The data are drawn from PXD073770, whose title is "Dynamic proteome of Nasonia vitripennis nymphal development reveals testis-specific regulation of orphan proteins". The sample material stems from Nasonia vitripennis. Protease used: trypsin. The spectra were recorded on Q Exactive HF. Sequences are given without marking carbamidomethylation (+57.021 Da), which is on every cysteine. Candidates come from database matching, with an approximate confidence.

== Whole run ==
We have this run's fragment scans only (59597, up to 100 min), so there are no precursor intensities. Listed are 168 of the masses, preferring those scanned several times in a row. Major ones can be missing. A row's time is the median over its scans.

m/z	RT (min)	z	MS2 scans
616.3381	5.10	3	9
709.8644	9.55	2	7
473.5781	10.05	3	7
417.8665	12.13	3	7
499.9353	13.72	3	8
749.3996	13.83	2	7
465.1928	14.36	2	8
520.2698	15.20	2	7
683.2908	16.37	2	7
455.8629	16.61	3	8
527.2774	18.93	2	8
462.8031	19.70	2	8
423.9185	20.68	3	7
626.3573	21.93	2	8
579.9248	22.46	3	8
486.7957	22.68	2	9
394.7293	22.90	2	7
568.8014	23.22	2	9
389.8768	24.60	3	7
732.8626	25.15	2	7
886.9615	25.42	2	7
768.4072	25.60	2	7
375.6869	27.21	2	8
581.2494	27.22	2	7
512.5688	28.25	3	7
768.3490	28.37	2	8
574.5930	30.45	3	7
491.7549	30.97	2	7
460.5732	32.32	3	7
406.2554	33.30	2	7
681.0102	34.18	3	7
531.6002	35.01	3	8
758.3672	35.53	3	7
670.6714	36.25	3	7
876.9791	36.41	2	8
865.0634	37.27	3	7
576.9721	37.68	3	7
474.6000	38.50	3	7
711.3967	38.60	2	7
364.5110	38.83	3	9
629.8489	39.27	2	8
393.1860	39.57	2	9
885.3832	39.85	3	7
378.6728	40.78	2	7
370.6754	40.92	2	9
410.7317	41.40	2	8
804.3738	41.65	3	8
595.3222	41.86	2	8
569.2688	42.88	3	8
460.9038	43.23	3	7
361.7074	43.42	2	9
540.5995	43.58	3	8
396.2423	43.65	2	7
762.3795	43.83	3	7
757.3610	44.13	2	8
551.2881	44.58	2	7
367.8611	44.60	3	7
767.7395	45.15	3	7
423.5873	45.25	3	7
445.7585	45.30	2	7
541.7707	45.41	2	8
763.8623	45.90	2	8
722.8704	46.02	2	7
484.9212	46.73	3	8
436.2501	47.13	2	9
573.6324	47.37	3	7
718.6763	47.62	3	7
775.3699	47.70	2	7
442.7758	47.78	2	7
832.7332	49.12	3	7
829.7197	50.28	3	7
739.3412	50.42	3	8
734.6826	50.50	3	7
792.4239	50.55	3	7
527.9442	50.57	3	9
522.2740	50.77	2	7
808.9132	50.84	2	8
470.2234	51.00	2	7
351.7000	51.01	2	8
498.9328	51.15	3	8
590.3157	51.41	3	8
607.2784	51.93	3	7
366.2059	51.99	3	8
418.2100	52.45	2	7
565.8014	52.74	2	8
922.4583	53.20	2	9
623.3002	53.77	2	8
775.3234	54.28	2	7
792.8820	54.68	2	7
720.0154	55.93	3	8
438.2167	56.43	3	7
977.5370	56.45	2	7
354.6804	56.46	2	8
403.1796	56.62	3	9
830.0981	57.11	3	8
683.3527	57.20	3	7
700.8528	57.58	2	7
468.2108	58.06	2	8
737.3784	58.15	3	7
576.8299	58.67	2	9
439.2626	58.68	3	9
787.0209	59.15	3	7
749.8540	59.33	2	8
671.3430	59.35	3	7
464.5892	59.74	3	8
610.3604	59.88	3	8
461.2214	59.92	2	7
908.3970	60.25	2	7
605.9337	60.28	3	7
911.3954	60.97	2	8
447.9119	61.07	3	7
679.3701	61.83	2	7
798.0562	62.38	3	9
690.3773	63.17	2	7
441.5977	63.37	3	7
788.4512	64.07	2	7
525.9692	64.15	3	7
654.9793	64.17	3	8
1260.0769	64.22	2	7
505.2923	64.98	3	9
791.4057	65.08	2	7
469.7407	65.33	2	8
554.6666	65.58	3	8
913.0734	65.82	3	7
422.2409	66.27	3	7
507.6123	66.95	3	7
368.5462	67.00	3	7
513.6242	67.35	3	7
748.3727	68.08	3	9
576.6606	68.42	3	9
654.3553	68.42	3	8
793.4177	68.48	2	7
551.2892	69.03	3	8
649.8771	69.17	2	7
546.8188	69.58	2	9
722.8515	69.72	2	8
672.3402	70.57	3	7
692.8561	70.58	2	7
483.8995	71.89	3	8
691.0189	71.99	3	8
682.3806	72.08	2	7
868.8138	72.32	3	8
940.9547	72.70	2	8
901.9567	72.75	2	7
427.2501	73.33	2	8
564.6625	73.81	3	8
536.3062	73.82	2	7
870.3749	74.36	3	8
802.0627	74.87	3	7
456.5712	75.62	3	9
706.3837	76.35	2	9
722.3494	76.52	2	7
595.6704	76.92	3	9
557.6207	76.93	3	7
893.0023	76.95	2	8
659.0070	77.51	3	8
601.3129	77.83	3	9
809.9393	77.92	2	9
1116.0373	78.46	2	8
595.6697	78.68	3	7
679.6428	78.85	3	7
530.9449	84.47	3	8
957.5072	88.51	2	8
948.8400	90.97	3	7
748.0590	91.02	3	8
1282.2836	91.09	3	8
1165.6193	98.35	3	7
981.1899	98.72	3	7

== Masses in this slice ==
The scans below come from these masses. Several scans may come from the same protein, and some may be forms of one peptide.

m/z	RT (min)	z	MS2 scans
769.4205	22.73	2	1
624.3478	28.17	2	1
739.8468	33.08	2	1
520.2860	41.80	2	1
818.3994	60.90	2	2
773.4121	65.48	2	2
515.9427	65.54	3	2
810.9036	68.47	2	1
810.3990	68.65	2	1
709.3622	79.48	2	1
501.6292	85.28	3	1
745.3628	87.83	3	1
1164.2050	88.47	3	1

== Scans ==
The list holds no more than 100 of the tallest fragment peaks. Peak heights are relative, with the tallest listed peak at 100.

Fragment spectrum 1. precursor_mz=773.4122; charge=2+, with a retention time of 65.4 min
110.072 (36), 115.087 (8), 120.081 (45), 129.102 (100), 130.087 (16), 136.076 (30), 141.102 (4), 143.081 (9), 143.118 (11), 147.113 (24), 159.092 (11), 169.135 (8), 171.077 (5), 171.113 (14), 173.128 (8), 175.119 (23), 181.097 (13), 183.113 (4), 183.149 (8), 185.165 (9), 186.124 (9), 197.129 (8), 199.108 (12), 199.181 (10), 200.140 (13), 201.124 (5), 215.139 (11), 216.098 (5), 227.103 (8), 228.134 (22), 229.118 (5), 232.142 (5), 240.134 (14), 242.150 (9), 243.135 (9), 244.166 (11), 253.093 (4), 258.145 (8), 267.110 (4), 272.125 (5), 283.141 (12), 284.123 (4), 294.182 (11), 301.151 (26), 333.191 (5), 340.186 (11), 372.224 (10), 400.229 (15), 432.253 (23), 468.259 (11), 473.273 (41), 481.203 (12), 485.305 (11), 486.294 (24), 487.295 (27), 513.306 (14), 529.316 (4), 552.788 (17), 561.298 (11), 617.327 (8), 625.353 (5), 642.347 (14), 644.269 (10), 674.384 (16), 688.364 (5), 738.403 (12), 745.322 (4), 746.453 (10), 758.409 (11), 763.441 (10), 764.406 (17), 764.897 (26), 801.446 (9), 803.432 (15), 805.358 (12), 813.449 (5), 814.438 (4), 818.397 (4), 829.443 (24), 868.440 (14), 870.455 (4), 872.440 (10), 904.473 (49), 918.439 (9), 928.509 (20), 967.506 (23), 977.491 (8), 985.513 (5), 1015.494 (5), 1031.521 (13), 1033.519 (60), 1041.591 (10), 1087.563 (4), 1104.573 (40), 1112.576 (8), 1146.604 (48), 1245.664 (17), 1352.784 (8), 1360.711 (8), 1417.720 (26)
Sequence: KGDVLETEIESLGR (99%)
Peaks accounted for:
  175.12 y(1)
  186.12 b(2)
  232.14 y(2)
  240.13 int. SLG-H2O
  258.15 int. SLG
  272.13 int. GDV
  283.14 b(3)-H2O
  284.12 b(3)-NH3
  301.15 b(3)
  432.25 y(4)
  513.31 b(5)
  561.30 y(5)
  642.35 b(6)
  674.38 y(6)
  764.41 p-H2O++
  764.90 p-NH3++
  803.43 y(7)
  872.44 b(8)
  904.47 y(8)
  967.51 b(9)-H2O
  985.51 b(9)
  1015.49 y(9)-H2O
  1033.52 y(9)
  1146.60 y(10)
  1245.66 y(11)
  1360.71 y(12)
  1417.72 y(13)

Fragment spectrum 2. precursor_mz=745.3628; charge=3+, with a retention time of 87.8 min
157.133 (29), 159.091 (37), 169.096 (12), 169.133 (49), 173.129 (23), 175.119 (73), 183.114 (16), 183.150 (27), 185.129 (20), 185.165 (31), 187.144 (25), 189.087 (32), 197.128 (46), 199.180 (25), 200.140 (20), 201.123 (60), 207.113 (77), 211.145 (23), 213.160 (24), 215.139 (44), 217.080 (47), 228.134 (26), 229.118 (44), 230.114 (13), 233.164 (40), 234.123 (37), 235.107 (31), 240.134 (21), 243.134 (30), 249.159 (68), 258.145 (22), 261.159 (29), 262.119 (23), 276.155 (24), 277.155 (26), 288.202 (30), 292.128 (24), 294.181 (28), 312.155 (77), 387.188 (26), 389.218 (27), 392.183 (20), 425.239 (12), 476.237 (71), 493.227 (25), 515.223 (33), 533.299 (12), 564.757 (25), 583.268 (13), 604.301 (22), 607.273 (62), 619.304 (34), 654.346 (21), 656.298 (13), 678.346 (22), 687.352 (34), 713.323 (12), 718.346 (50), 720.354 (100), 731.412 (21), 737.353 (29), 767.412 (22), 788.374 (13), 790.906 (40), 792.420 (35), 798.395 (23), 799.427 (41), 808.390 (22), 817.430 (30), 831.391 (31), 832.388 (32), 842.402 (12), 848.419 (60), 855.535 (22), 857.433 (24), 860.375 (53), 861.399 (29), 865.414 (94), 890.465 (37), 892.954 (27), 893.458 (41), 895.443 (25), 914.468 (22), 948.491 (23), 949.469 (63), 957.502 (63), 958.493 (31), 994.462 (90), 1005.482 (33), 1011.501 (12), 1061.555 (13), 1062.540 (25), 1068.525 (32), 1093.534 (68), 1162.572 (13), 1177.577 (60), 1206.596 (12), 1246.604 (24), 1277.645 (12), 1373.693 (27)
Sequence: no confident match

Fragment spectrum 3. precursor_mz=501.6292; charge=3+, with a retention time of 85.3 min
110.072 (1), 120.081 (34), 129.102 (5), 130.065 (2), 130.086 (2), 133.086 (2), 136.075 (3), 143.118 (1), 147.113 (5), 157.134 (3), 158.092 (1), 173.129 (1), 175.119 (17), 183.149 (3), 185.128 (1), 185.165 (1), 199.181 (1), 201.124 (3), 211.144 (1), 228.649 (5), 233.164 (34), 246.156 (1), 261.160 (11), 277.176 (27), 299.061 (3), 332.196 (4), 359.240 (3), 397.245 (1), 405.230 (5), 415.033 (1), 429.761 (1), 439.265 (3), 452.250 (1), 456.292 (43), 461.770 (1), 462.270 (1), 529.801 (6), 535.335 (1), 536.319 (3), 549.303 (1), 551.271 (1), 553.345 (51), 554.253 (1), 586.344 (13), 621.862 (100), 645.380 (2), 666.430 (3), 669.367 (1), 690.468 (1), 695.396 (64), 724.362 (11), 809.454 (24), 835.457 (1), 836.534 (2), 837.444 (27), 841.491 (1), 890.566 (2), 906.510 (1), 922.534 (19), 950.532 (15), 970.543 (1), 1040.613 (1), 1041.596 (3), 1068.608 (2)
Sequence: not identified

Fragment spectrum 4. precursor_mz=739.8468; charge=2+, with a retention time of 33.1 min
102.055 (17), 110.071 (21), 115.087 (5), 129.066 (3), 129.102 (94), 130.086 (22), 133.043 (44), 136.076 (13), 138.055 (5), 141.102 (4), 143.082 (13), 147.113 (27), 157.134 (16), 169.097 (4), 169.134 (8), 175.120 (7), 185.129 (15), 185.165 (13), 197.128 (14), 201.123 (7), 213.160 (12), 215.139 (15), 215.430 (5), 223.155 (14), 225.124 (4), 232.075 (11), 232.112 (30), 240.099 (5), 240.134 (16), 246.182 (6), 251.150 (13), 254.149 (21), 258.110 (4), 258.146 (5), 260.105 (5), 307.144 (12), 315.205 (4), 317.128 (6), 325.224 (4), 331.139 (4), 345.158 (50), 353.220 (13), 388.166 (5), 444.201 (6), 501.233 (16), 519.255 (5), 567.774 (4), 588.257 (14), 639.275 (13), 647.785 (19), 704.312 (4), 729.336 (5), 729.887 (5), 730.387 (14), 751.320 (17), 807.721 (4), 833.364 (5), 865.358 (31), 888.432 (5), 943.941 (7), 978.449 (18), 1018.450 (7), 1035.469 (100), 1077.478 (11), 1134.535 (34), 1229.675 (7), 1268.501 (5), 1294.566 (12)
Sequence: LACVGLNYSGHCK (99%)
Peaks accounted for:
  110.07 Imm-H
  129.10 y(1)-H2O
  130.09 y(1)-NH3
  133.04 Imm-C(cam)
  136.08 Imm-Y
  147.11 y(1)
  157.13 a(2)
  185.13 b(2)
  232.08 int. AC
  232.11 int. CV-CO
  260.11 int. CV
  307.14 y(2)
  317.13 int. CVG
  345.16 b(3)
  388.17 int. ACVG
  444.20 y(3)
  567.77 y(10)++
  588.26 y(5)
  639.28 y(11)-NH3++
  647.79 y(11)++
  751.32 y(6)
  865.36 y(7)
  978.45 y(8)
  1035.47 y(9)
  1134.54 y(10)
  1294.57 y(11)

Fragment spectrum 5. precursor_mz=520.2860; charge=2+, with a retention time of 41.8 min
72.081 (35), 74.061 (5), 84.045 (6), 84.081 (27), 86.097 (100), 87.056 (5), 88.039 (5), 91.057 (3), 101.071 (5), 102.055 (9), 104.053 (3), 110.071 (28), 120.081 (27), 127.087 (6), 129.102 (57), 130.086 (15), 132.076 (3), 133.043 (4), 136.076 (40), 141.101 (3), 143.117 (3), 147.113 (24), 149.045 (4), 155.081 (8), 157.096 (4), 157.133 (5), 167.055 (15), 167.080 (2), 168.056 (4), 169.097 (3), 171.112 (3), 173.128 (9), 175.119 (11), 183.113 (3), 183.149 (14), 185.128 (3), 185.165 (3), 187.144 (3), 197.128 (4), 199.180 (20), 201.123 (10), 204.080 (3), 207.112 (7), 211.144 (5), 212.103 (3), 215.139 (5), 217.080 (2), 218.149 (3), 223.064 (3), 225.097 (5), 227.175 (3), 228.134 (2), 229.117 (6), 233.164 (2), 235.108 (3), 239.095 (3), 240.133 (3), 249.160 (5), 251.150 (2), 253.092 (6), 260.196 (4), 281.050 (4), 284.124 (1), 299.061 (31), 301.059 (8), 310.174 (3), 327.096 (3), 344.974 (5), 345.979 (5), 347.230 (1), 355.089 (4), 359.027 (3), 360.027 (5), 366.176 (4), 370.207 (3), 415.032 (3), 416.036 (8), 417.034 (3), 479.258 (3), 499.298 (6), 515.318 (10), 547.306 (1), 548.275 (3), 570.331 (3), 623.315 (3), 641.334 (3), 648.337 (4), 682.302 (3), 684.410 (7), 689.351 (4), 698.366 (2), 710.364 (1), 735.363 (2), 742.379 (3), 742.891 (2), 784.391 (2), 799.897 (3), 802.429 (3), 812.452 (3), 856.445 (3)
Sequence: no peptide assigned

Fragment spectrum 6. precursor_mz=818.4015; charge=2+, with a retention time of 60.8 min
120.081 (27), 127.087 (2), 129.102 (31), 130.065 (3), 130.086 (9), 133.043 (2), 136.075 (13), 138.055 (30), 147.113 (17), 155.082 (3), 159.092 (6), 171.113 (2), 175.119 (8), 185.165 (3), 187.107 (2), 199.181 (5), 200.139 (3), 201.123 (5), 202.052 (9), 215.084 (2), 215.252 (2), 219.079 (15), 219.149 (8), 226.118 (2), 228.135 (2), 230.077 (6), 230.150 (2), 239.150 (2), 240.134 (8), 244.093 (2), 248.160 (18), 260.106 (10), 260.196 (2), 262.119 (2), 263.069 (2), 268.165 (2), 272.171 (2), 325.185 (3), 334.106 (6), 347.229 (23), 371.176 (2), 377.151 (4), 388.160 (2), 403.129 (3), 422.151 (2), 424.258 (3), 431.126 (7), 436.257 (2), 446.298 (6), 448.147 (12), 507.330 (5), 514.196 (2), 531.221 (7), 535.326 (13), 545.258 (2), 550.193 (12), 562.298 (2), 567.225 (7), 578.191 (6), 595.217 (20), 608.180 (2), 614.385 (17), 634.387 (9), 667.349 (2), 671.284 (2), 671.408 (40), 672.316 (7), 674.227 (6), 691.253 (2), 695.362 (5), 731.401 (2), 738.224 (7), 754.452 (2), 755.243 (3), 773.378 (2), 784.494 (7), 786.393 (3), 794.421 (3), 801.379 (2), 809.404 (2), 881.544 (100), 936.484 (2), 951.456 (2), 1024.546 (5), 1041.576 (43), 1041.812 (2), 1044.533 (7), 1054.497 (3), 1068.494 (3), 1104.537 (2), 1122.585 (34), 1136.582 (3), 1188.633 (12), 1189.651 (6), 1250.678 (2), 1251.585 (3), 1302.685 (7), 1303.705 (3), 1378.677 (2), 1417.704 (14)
Sequence: AM(+15.99)DNFCPLGPAVVTK (90%)
Peaks accounted for:
  120.08 Imm-F
  129.10 y(1)-H2O
  130.09 y(1)-NH3
  133.04 Imm-C(cam)
  147.11 y(1)
  155.08 b(2)-CH4SO
  171.11 int. LG
  201.12 int. VT
  219.08 b(2)
  226.12 int. GPA
  230.08 int. DN
  230.15 y(2)-H2O
  248.16 y(2)
  262.12 int. NF
  263.07 int. M(+15.99)D
  268.17 int. PLG
  325.19 int. GPAV
  334.11 b(3)
  347.23 y(3)
  371.18 int. CPL
  422.15 int. NFC
  431.13 b(4)-NH3
  436.26 int. PLGPA
  446.30 y(4)
  448.15 b(4)
  531.22 b(5)-CH4SO
  535.33 int. PLGPAV
  567.23 a(5)
  578.19 b(5)-NH3
  595.22 b(5)
  614.39 y(6)
  671.41 y(7)
  691.25 b(6)-CH4SO
  738.22 b(6)-NH3
  755.24 b(6)
  784.49 y(8)
  786.39 p-CH4SO++
  881.54 y(9)
  1024.55 y(10)-NH3
  1041.58 y(10)
  1188.63 y(11)
  1302.69 y(12)
  1417.70 y(13)

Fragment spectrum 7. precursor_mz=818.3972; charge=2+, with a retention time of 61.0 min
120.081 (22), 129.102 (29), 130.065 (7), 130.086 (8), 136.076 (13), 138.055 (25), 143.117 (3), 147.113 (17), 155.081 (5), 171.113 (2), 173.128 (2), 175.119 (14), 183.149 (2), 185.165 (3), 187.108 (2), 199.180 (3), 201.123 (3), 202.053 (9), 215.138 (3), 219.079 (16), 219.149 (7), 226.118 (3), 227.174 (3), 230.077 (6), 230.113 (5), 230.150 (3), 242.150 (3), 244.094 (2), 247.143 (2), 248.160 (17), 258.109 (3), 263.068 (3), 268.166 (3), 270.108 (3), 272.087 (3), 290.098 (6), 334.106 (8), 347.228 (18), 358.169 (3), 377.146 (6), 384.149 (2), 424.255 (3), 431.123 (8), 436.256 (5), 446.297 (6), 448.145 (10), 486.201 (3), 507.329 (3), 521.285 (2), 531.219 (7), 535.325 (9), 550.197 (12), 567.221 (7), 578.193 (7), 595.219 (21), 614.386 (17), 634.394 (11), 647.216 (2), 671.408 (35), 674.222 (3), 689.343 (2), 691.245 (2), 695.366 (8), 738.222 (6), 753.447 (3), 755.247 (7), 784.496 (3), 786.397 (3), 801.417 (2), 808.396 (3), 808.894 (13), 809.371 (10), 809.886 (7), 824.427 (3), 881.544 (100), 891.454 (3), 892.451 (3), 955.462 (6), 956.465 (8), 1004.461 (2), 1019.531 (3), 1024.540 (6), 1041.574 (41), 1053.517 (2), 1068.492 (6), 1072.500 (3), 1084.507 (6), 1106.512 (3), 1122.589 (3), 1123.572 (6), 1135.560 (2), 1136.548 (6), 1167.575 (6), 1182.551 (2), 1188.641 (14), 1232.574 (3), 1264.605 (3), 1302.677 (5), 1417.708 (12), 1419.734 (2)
The same precursor as scan 6 and at about the same time. The peaks in common include that scan's y(6), y(7), y(8), y(9), y(10), y(11), y(12) and y(13).
Sequence: AM(+15.99)DNFCPLGPAVVTK (99%)
Peaks accounted for:
  120.08 Imm-F
  129.10 y(1)-H2O
  130.09 y(1)-NH3
  143.12 int. LG-CO
  147.11 y(1)
  155.08 b(2)-CH4SO
  171.11 int. LG
  173.13 int. VT-CO
  201.12 int. VT
  219.08 b(2)
  226.12 int. GPA
  230.08 int. DN
  230.15 y(2)-H2O
  248.16 y(2)
  263.07 int. M(+15.99)D
  268.17 int. PLG
  270.11 b(3)-CH4SO
  334.11 b(3)
  347.23 y(3)
  377.15 int. DNF
  384.15 b(4)-CH4SO
  431.12 b(4)-NH3
  436.26 int. PLGPA
  446.30 y(4)
  448.15 b(4)
  521.29 y(10)++
  531.22 b(5)-CH4SO
  535.33 int. PLGPAV
  567.22 a(5)
  578.19 b(5)-NH3
  595.22 b(5)
  614.39 y(6)
  671.41 y(7)
  691.25 b(6)-CH4SO
  738.22 b(6)-NH3
  755.25 b(6)
  784.50 y(8)
  786.40 p-CH4SO++
  809.89 p-NH3++
  881.54 y(9)
  1024.54 y(10)-NH3
  1041.57 y(10)
  1188.64 y(11)
  1302.68 y(12)
  1417.71 y(13)

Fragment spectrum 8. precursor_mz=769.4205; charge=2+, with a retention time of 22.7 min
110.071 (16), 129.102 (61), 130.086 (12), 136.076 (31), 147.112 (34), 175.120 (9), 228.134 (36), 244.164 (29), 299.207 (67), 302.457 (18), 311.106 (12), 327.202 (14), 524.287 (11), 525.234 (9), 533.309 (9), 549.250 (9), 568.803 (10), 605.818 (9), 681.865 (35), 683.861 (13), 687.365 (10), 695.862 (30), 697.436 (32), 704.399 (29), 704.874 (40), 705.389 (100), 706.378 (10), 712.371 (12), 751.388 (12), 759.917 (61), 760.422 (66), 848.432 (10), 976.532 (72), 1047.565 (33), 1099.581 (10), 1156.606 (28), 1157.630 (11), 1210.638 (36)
Sequence: unknown

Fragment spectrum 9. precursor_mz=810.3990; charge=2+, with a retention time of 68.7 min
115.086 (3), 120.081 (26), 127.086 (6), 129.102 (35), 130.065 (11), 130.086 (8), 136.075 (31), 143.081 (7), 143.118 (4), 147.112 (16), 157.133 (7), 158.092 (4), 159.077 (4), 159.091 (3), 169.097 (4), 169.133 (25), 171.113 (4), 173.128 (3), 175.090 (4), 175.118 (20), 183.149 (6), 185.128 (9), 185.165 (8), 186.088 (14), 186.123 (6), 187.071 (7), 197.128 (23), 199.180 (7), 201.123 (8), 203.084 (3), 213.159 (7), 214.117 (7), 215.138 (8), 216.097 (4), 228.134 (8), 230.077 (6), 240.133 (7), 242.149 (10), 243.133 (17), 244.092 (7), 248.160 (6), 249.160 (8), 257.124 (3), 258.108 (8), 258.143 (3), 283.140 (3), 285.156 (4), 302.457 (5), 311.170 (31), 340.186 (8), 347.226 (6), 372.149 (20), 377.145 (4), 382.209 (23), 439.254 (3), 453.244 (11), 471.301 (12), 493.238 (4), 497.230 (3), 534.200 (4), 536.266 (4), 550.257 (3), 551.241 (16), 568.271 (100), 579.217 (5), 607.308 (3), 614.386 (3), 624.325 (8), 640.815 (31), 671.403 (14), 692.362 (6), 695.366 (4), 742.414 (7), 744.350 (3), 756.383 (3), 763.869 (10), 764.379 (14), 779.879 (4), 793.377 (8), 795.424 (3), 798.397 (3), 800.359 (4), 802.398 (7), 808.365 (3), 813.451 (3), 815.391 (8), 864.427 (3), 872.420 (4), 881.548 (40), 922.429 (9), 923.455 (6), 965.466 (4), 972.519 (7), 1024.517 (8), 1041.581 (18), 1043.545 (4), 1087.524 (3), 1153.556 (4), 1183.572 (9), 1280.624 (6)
Against scan 7, this peptide measures about 16.00 Da lighter. Recurring here: scan 7's y(1), y(2), y(3), y(6), y(7), y(9) and y(10). Moved by the same mass: scan 7's b(2) to 203.08, b(5) to 579.22.
Sequence: AMDNFCPLGPAVVTK (99%)
Peaks accounted for:
  120.08 Imm-F
  129.10 y(1)-H2O
  130.09 y(1)-NH3
  147.11 y(1)
  175.09 a(2)
  203.08 b(2)
  248.16 y(2)
  347.23 y(3)
  579.22 b(5)
  614.39 y(6)
  671.40 y(7)
  881.55 y(9)
  1041.58 y(10)

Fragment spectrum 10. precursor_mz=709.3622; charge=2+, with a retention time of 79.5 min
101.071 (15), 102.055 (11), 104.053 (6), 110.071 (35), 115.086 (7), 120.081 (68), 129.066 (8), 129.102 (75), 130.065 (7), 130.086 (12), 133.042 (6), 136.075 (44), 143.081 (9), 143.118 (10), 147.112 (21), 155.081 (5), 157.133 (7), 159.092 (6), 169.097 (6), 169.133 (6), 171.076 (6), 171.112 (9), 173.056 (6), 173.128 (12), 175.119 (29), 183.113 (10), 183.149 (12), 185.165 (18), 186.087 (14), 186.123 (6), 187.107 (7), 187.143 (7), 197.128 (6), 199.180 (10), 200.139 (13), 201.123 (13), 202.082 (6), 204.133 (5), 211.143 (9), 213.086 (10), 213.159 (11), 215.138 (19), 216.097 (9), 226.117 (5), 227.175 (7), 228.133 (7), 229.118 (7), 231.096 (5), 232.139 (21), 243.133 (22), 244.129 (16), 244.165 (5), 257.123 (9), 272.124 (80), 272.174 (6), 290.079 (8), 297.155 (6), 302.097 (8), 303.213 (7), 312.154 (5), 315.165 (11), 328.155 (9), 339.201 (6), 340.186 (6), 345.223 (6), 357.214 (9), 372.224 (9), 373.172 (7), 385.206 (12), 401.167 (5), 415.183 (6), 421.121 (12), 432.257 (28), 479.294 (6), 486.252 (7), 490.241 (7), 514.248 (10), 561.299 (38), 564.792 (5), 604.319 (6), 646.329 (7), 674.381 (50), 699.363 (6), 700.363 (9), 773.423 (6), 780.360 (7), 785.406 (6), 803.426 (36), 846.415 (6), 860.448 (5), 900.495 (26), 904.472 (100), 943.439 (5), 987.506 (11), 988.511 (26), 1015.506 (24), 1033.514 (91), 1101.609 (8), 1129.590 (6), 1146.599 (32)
Relative to scan 1, the neutral mass is about 128.10 Da lighter. Shared peaks include scan 1's y(2), y(4), y(5), y(6), y(7), y(8), y(9) and y(10). Moved by the same mass: that scan's b(3) to 173.06 (b(2) here), b(5) to 385.21 (b(4) here), b(6) to 514.25 (b(5) here).
Sequence: GDVLETEIESLGR (99%)
Peaks accounted for:
  102.06 Imm-E
  143.12 int. LG-CO
  171.11 int. LG
  173.06 b(2)
  173.13 int. SL-CO
  175.12 y(1)
  183.11 int. SL-H2O
  185.17 int. VL-CO
  201.12 int. SL
  213.09 int. ET-H2O
  213.16 int. VL
  215.14 int. LE-CO
  231.10 int. ET
  232.14 y(2)
  243.13 int. LE
  244.13 a(3)
  272.12 b(3)
  345.22 y(3)
  357.21 a(4)
  385.21 b(4)
  432.26 y(4)
  486.25 a(5)
  514.25 b(5)
  561.30 y(5)
  564.79 y(10)-H2O++
  674.38 y(6)
  785.41 y(7)-H2O
  803.43 y(7)
  904.47 y(8)
  1015.51 y(9)-H2O
  1033.51 y(9)
  1146.60 y(10)

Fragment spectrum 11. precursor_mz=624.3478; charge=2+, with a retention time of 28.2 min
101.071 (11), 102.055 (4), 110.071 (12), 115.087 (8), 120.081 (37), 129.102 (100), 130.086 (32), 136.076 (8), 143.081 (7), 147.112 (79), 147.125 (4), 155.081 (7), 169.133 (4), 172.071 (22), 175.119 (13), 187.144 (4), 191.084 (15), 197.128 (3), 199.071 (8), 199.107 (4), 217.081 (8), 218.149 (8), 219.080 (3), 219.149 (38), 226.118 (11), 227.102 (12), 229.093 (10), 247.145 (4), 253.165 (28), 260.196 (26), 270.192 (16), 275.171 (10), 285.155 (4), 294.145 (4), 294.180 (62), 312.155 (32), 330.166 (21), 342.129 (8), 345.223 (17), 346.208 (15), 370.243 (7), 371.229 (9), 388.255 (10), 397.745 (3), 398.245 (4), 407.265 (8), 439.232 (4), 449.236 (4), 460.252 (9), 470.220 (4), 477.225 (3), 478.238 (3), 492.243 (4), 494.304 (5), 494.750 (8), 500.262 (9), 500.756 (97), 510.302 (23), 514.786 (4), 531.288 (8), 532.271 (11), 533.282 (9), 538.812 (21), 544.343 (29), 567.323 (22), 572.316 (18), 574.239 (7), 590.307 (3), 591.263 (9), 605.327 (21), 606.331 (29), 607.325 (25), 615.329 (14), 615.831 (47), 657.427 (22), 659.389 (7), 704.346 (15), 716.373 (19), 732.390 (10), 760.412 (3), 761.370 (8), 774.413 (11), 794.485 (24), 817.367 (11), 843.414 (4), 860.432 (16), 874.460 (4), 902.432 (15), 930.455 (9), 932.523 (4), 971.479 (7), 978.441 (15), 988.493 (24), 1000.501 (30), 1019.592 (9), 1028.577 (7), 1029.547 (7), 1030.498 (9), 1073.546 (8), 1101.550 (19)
Sequence: NGGPQHLGVQLK (99%)
Peaks accounted for:
  101.07 Imm-Q
  110.07 Imm-H
  129.10 y(1)-H2O
  130.09 y(1)-NH3
  147.11 y(1)
  172.07 b(2)
  229.09 b(3)
  260.20 y(2)
  285.16 int. GVQ
  370.24 y(3)-H2O
  371.23 y(3)-NH3
  388.26 y(3)
  397.75 y(7)++
  494.75 b(10)++
  510.30 y(9)++
  533.28 int. PQHLG
  538.81 y(10)++
  544.34 y(5)
  567.32 y(11)++
  574.24 b(6)-NH3
  591.26 b(6)
  615.83 p-NH3++
  657.43 y(6)
  704.35 b(7)
  761.37 b(8)
  794.49 y(7)
  843.41 b(9)-NH3
  860.43 b(9)
  988.49 b(10)
  1019.59 y(9)

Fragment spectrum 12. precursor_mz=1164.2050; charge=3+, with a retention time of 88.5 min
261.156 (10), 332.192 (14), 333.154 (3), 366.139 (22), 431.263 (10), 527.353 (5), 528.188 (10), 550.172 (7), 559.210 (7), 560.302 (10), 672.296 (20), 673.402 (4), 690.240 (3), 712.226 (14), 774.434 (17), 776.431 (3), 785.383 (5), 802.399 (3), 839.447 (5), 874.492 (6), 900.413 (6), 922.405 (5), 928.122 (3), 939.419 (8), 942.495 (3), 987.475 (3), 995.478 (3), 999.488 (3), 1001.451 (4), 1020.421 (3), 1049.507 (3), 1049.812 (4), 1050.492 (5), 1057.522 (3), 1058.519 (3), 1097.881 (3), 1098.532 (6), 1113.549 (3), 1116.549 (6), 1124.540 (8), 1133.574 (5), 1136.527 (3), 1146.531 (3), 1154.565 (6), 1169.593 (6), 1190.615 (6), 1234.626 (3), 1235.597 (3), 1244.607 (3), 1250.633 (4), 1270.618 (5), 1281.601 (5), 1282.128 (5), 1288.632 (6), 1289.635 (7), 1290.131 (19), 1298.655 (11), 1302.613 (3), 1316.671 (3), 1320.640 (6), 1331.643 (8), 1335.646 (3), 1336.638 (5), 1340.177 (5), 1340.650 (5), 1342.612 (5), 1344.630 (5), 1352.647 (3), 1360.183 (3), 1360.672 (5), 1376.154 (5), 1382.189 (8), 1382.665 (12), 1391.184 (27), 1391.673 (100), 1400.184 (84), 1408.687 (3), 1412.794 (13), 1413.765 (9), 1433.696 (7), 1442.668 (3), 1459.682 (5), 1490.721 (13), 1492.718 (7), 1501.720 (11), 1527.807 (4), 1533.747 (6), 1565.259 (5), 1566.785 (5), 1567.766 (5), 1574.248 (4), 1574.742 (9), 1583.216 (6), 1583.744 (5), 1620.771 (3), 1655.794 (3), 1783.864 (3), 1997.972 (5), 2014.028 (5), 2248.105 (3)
Sequence: unknown

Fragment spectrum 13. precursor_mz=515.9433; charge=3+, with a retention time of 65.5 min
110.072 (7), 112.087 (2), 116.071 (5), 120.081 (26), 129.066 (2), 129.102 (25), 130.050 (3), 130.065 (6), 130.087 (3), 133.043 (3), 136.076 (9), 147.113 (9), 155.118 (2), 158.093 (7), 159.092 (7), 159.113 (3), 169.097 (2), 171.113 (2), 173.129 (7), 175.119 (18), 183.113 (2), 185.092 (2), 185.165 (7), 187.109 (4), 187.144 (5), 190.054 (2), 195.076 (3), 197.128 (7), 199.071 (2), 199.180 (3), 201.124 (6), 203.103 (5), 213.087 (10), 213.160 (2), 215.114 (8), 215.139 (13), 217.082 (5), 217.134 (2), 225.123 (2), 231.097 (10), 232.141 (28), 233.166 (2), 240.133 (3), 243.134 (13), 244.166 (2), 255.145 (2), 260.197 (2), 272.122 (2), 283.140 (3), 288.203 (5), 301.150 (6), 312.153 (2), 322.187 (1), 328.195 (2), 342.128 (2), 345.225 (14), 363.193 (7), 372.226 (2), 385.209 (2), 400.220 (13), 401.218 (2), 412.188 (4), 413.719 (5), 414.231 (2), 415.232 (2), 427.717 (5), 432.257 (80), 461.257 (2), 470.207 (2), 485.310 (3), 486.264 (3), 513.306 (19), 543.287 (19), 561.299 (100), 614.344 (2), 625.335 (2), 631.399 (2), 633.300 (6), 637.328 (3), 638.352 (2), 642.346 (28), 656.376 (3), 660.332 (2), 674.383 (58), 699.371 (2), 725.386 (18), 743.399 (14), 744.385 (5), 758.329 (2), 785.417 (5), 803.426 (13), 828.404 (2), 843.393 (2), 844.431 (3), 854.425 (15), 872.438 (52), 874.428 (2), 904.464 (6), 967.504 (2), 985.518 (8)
The same neutral mass as scan 1, at another charge and at about the same time. The peaks in common include that scan's b(9), y(1), y(2), y(4), y(5), y(6), y(7) and y(8).
Sequence: KGDVLETEIESLGR (99%)
Peaks accounted for:
  112.09 Imm-R-NH3
  158.09 y(1)-NH3
  169.10 b(2)-NH3
  171.11 int. LG
  173.13 int. SL-CO
  175.12 y(1)
  183.11 int. SL-H2O
  185.17 int. VL-CO
  199.07 int. ES-H2O
  201.12 int. SL
  203.10 int. ET-CO
  213.09 int. ET-H2O
  213.16 int. VL
  215.11 y(2)-NH3
  215.14 int. LE-CO
  217.08 int. ES
  225.12 int. LE-H2O
  231.10 int. ET
  232.14 y(2)
  243.13 int. LE
  272.12 int. GDV
  283.14 b(3)-H2O
  301.15 b(3)
  328.20 y(3)-NH3
  345.23 y(3)
  363.19 b(7)-H2O++
  372.23 a(4)
  385.21 int. GDVL
  400.22 b(4)
  415.23 y(4)-NH3
  427.72 b(8)-H2O++
  432.26 y(4)
  485.31 a(5)
  513.31 b(5)
  543.29 y(5)-H2O
  561.30 y(5)
  642.35 b(6)
  656.38 y(6)-H2O
  674.38 y(6)
  725.39 b(7)-H2O
  743.40 b(7)
  785.42 y(7)-H2O
  803.43 y(7)
  854.43 b(8)-H2O
  872.44 b(8)
  904.46 y(8)
  967.50 b(9)-H2O
  985.52 b(9)

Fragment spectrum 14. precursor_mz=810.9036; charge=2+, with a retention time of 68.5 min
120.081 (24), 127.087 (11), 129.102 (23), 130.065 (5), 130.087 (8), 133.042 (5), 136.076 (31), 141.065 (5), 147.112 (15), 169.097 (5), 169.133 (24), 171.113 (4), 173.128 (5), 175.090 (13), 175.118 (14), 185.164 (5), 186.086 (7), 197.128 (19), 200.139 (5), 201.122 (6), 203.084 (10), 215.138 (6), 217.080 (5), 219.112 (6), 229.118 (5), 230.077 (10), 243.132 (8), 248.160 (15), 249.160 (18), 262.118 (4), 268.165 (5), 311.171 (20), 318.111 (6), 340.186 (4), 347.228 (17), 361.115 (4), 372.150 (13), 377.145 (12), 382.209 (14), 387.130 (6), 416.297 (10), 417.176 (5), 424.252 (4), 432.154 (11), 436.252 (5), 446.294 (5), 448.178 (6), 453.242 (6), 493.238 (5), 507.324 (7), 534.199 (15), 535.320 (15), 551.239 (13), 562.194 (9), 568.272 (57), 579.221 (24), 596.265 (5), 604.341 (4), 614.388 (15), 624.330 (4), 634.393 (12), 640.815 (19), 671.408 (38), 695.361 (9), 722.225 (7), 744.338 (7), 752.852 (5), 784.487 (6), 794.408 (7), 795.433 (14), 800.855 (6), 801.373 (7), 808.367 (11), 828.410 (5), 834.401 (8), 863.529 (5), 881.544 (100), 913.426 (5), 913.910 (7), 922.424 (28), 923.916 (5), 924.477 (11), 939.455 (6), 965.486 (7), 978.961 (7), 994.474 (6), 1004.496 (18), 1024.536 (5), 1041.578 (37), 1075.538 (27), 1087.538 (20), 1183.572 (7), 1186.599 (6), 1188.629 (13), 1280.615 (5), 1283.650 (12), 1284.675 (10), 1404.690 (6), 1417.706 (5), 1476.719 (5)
Sequence: AMDNFCPLGPAVVTK at M+1 (99%)
Peaks accounted for:
  120.08 Imm-F
  129.10 y(1)-H2O
  130.09 y(1)-NH3
  133.04 Imm-C(cam)
  147.11 y(1)
  175.09 a(2)
  203.08 b(2)
  248.16 y(2)
  268.17 int. PLG
  318.11 b(3)
  347.23 y(3)
  361.12 int. MDN
  377.15 int. DNF
  432.15 b(4)
  436.25 int. PLGPA
  446.29 y(4)
  535.32 int. PLGPAV
  562.19 b(5)-NH3
  579.22 b(5)
  614.39 y(6)
  671.41 y(7)
  722.23 b(6)-NH3
  784.49 y(8)
  863.53 y(9)-H2O
  881.54 y(9)
  1024.54 y(10)-NH3
  1041.58 y(10)
  1188.63 y(11)
  1284.68 y(12)-H2O
  1417.71 y(13)

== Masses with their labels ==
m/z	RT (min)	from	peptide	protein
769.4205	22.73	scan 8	unknown	-
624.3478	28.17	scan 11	NGGPQHLGVQLK	Fumarylacetoacetase-like C-terminal domain-containing protein (A0A7M7LK11)
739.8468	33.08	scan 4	LACVGLNYSGHCK	Fumarylacetoacetase-like C-terminal domain-containing protein (A0A7M7LK11)
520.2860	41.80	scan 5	unknown	-
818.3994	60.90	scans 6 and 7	AM(+15.99)DNFCPLGPAVVTK	Fumarylacetoacetase-like C-terminal domain-containing protein (A0A7M7LK11)
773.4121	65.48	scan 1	KGDVLETEIESLGR	Fumarylacetoacetase-like C-terminal domain-containing protein (A0A7M7LK11)
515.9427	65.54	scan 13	KGDVLETEIESLGR	Fumarylacetoacetase-like C-terminal domain-containing protein (A0A7M7LK11)
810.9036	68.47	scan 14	AMDNFCPLGPAVVTK at M+1	Fumarylacetoacetase-like C-terminal domain-containing protein (A0A7M7LK11)
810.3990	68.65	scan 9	AMDNFCPLGPAVVTK	Fumarylacetoacetase-like C-terminal domain-containing protein (A0A7M7LK11)
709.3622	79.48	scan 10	GDVLETEIESLGR	Fumarylacetoacetase-like C-terminal domain-containing protein (A0A7M7LK11)
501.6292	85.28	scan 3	unknown	-
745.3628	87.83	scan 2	unknown	-
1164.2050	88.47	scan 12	unknown	-

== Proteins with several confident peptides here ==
- Scans 1, 4, 6, 7, 9, 10, 11, 13 and 14: 5 peptides of Fumarylacetoacetase-like C-terminal domain-containing protein (A0A7M7LK11). These scans cover residues 48-59, 120-132, 223-237 and 308-321 of its 327 residues.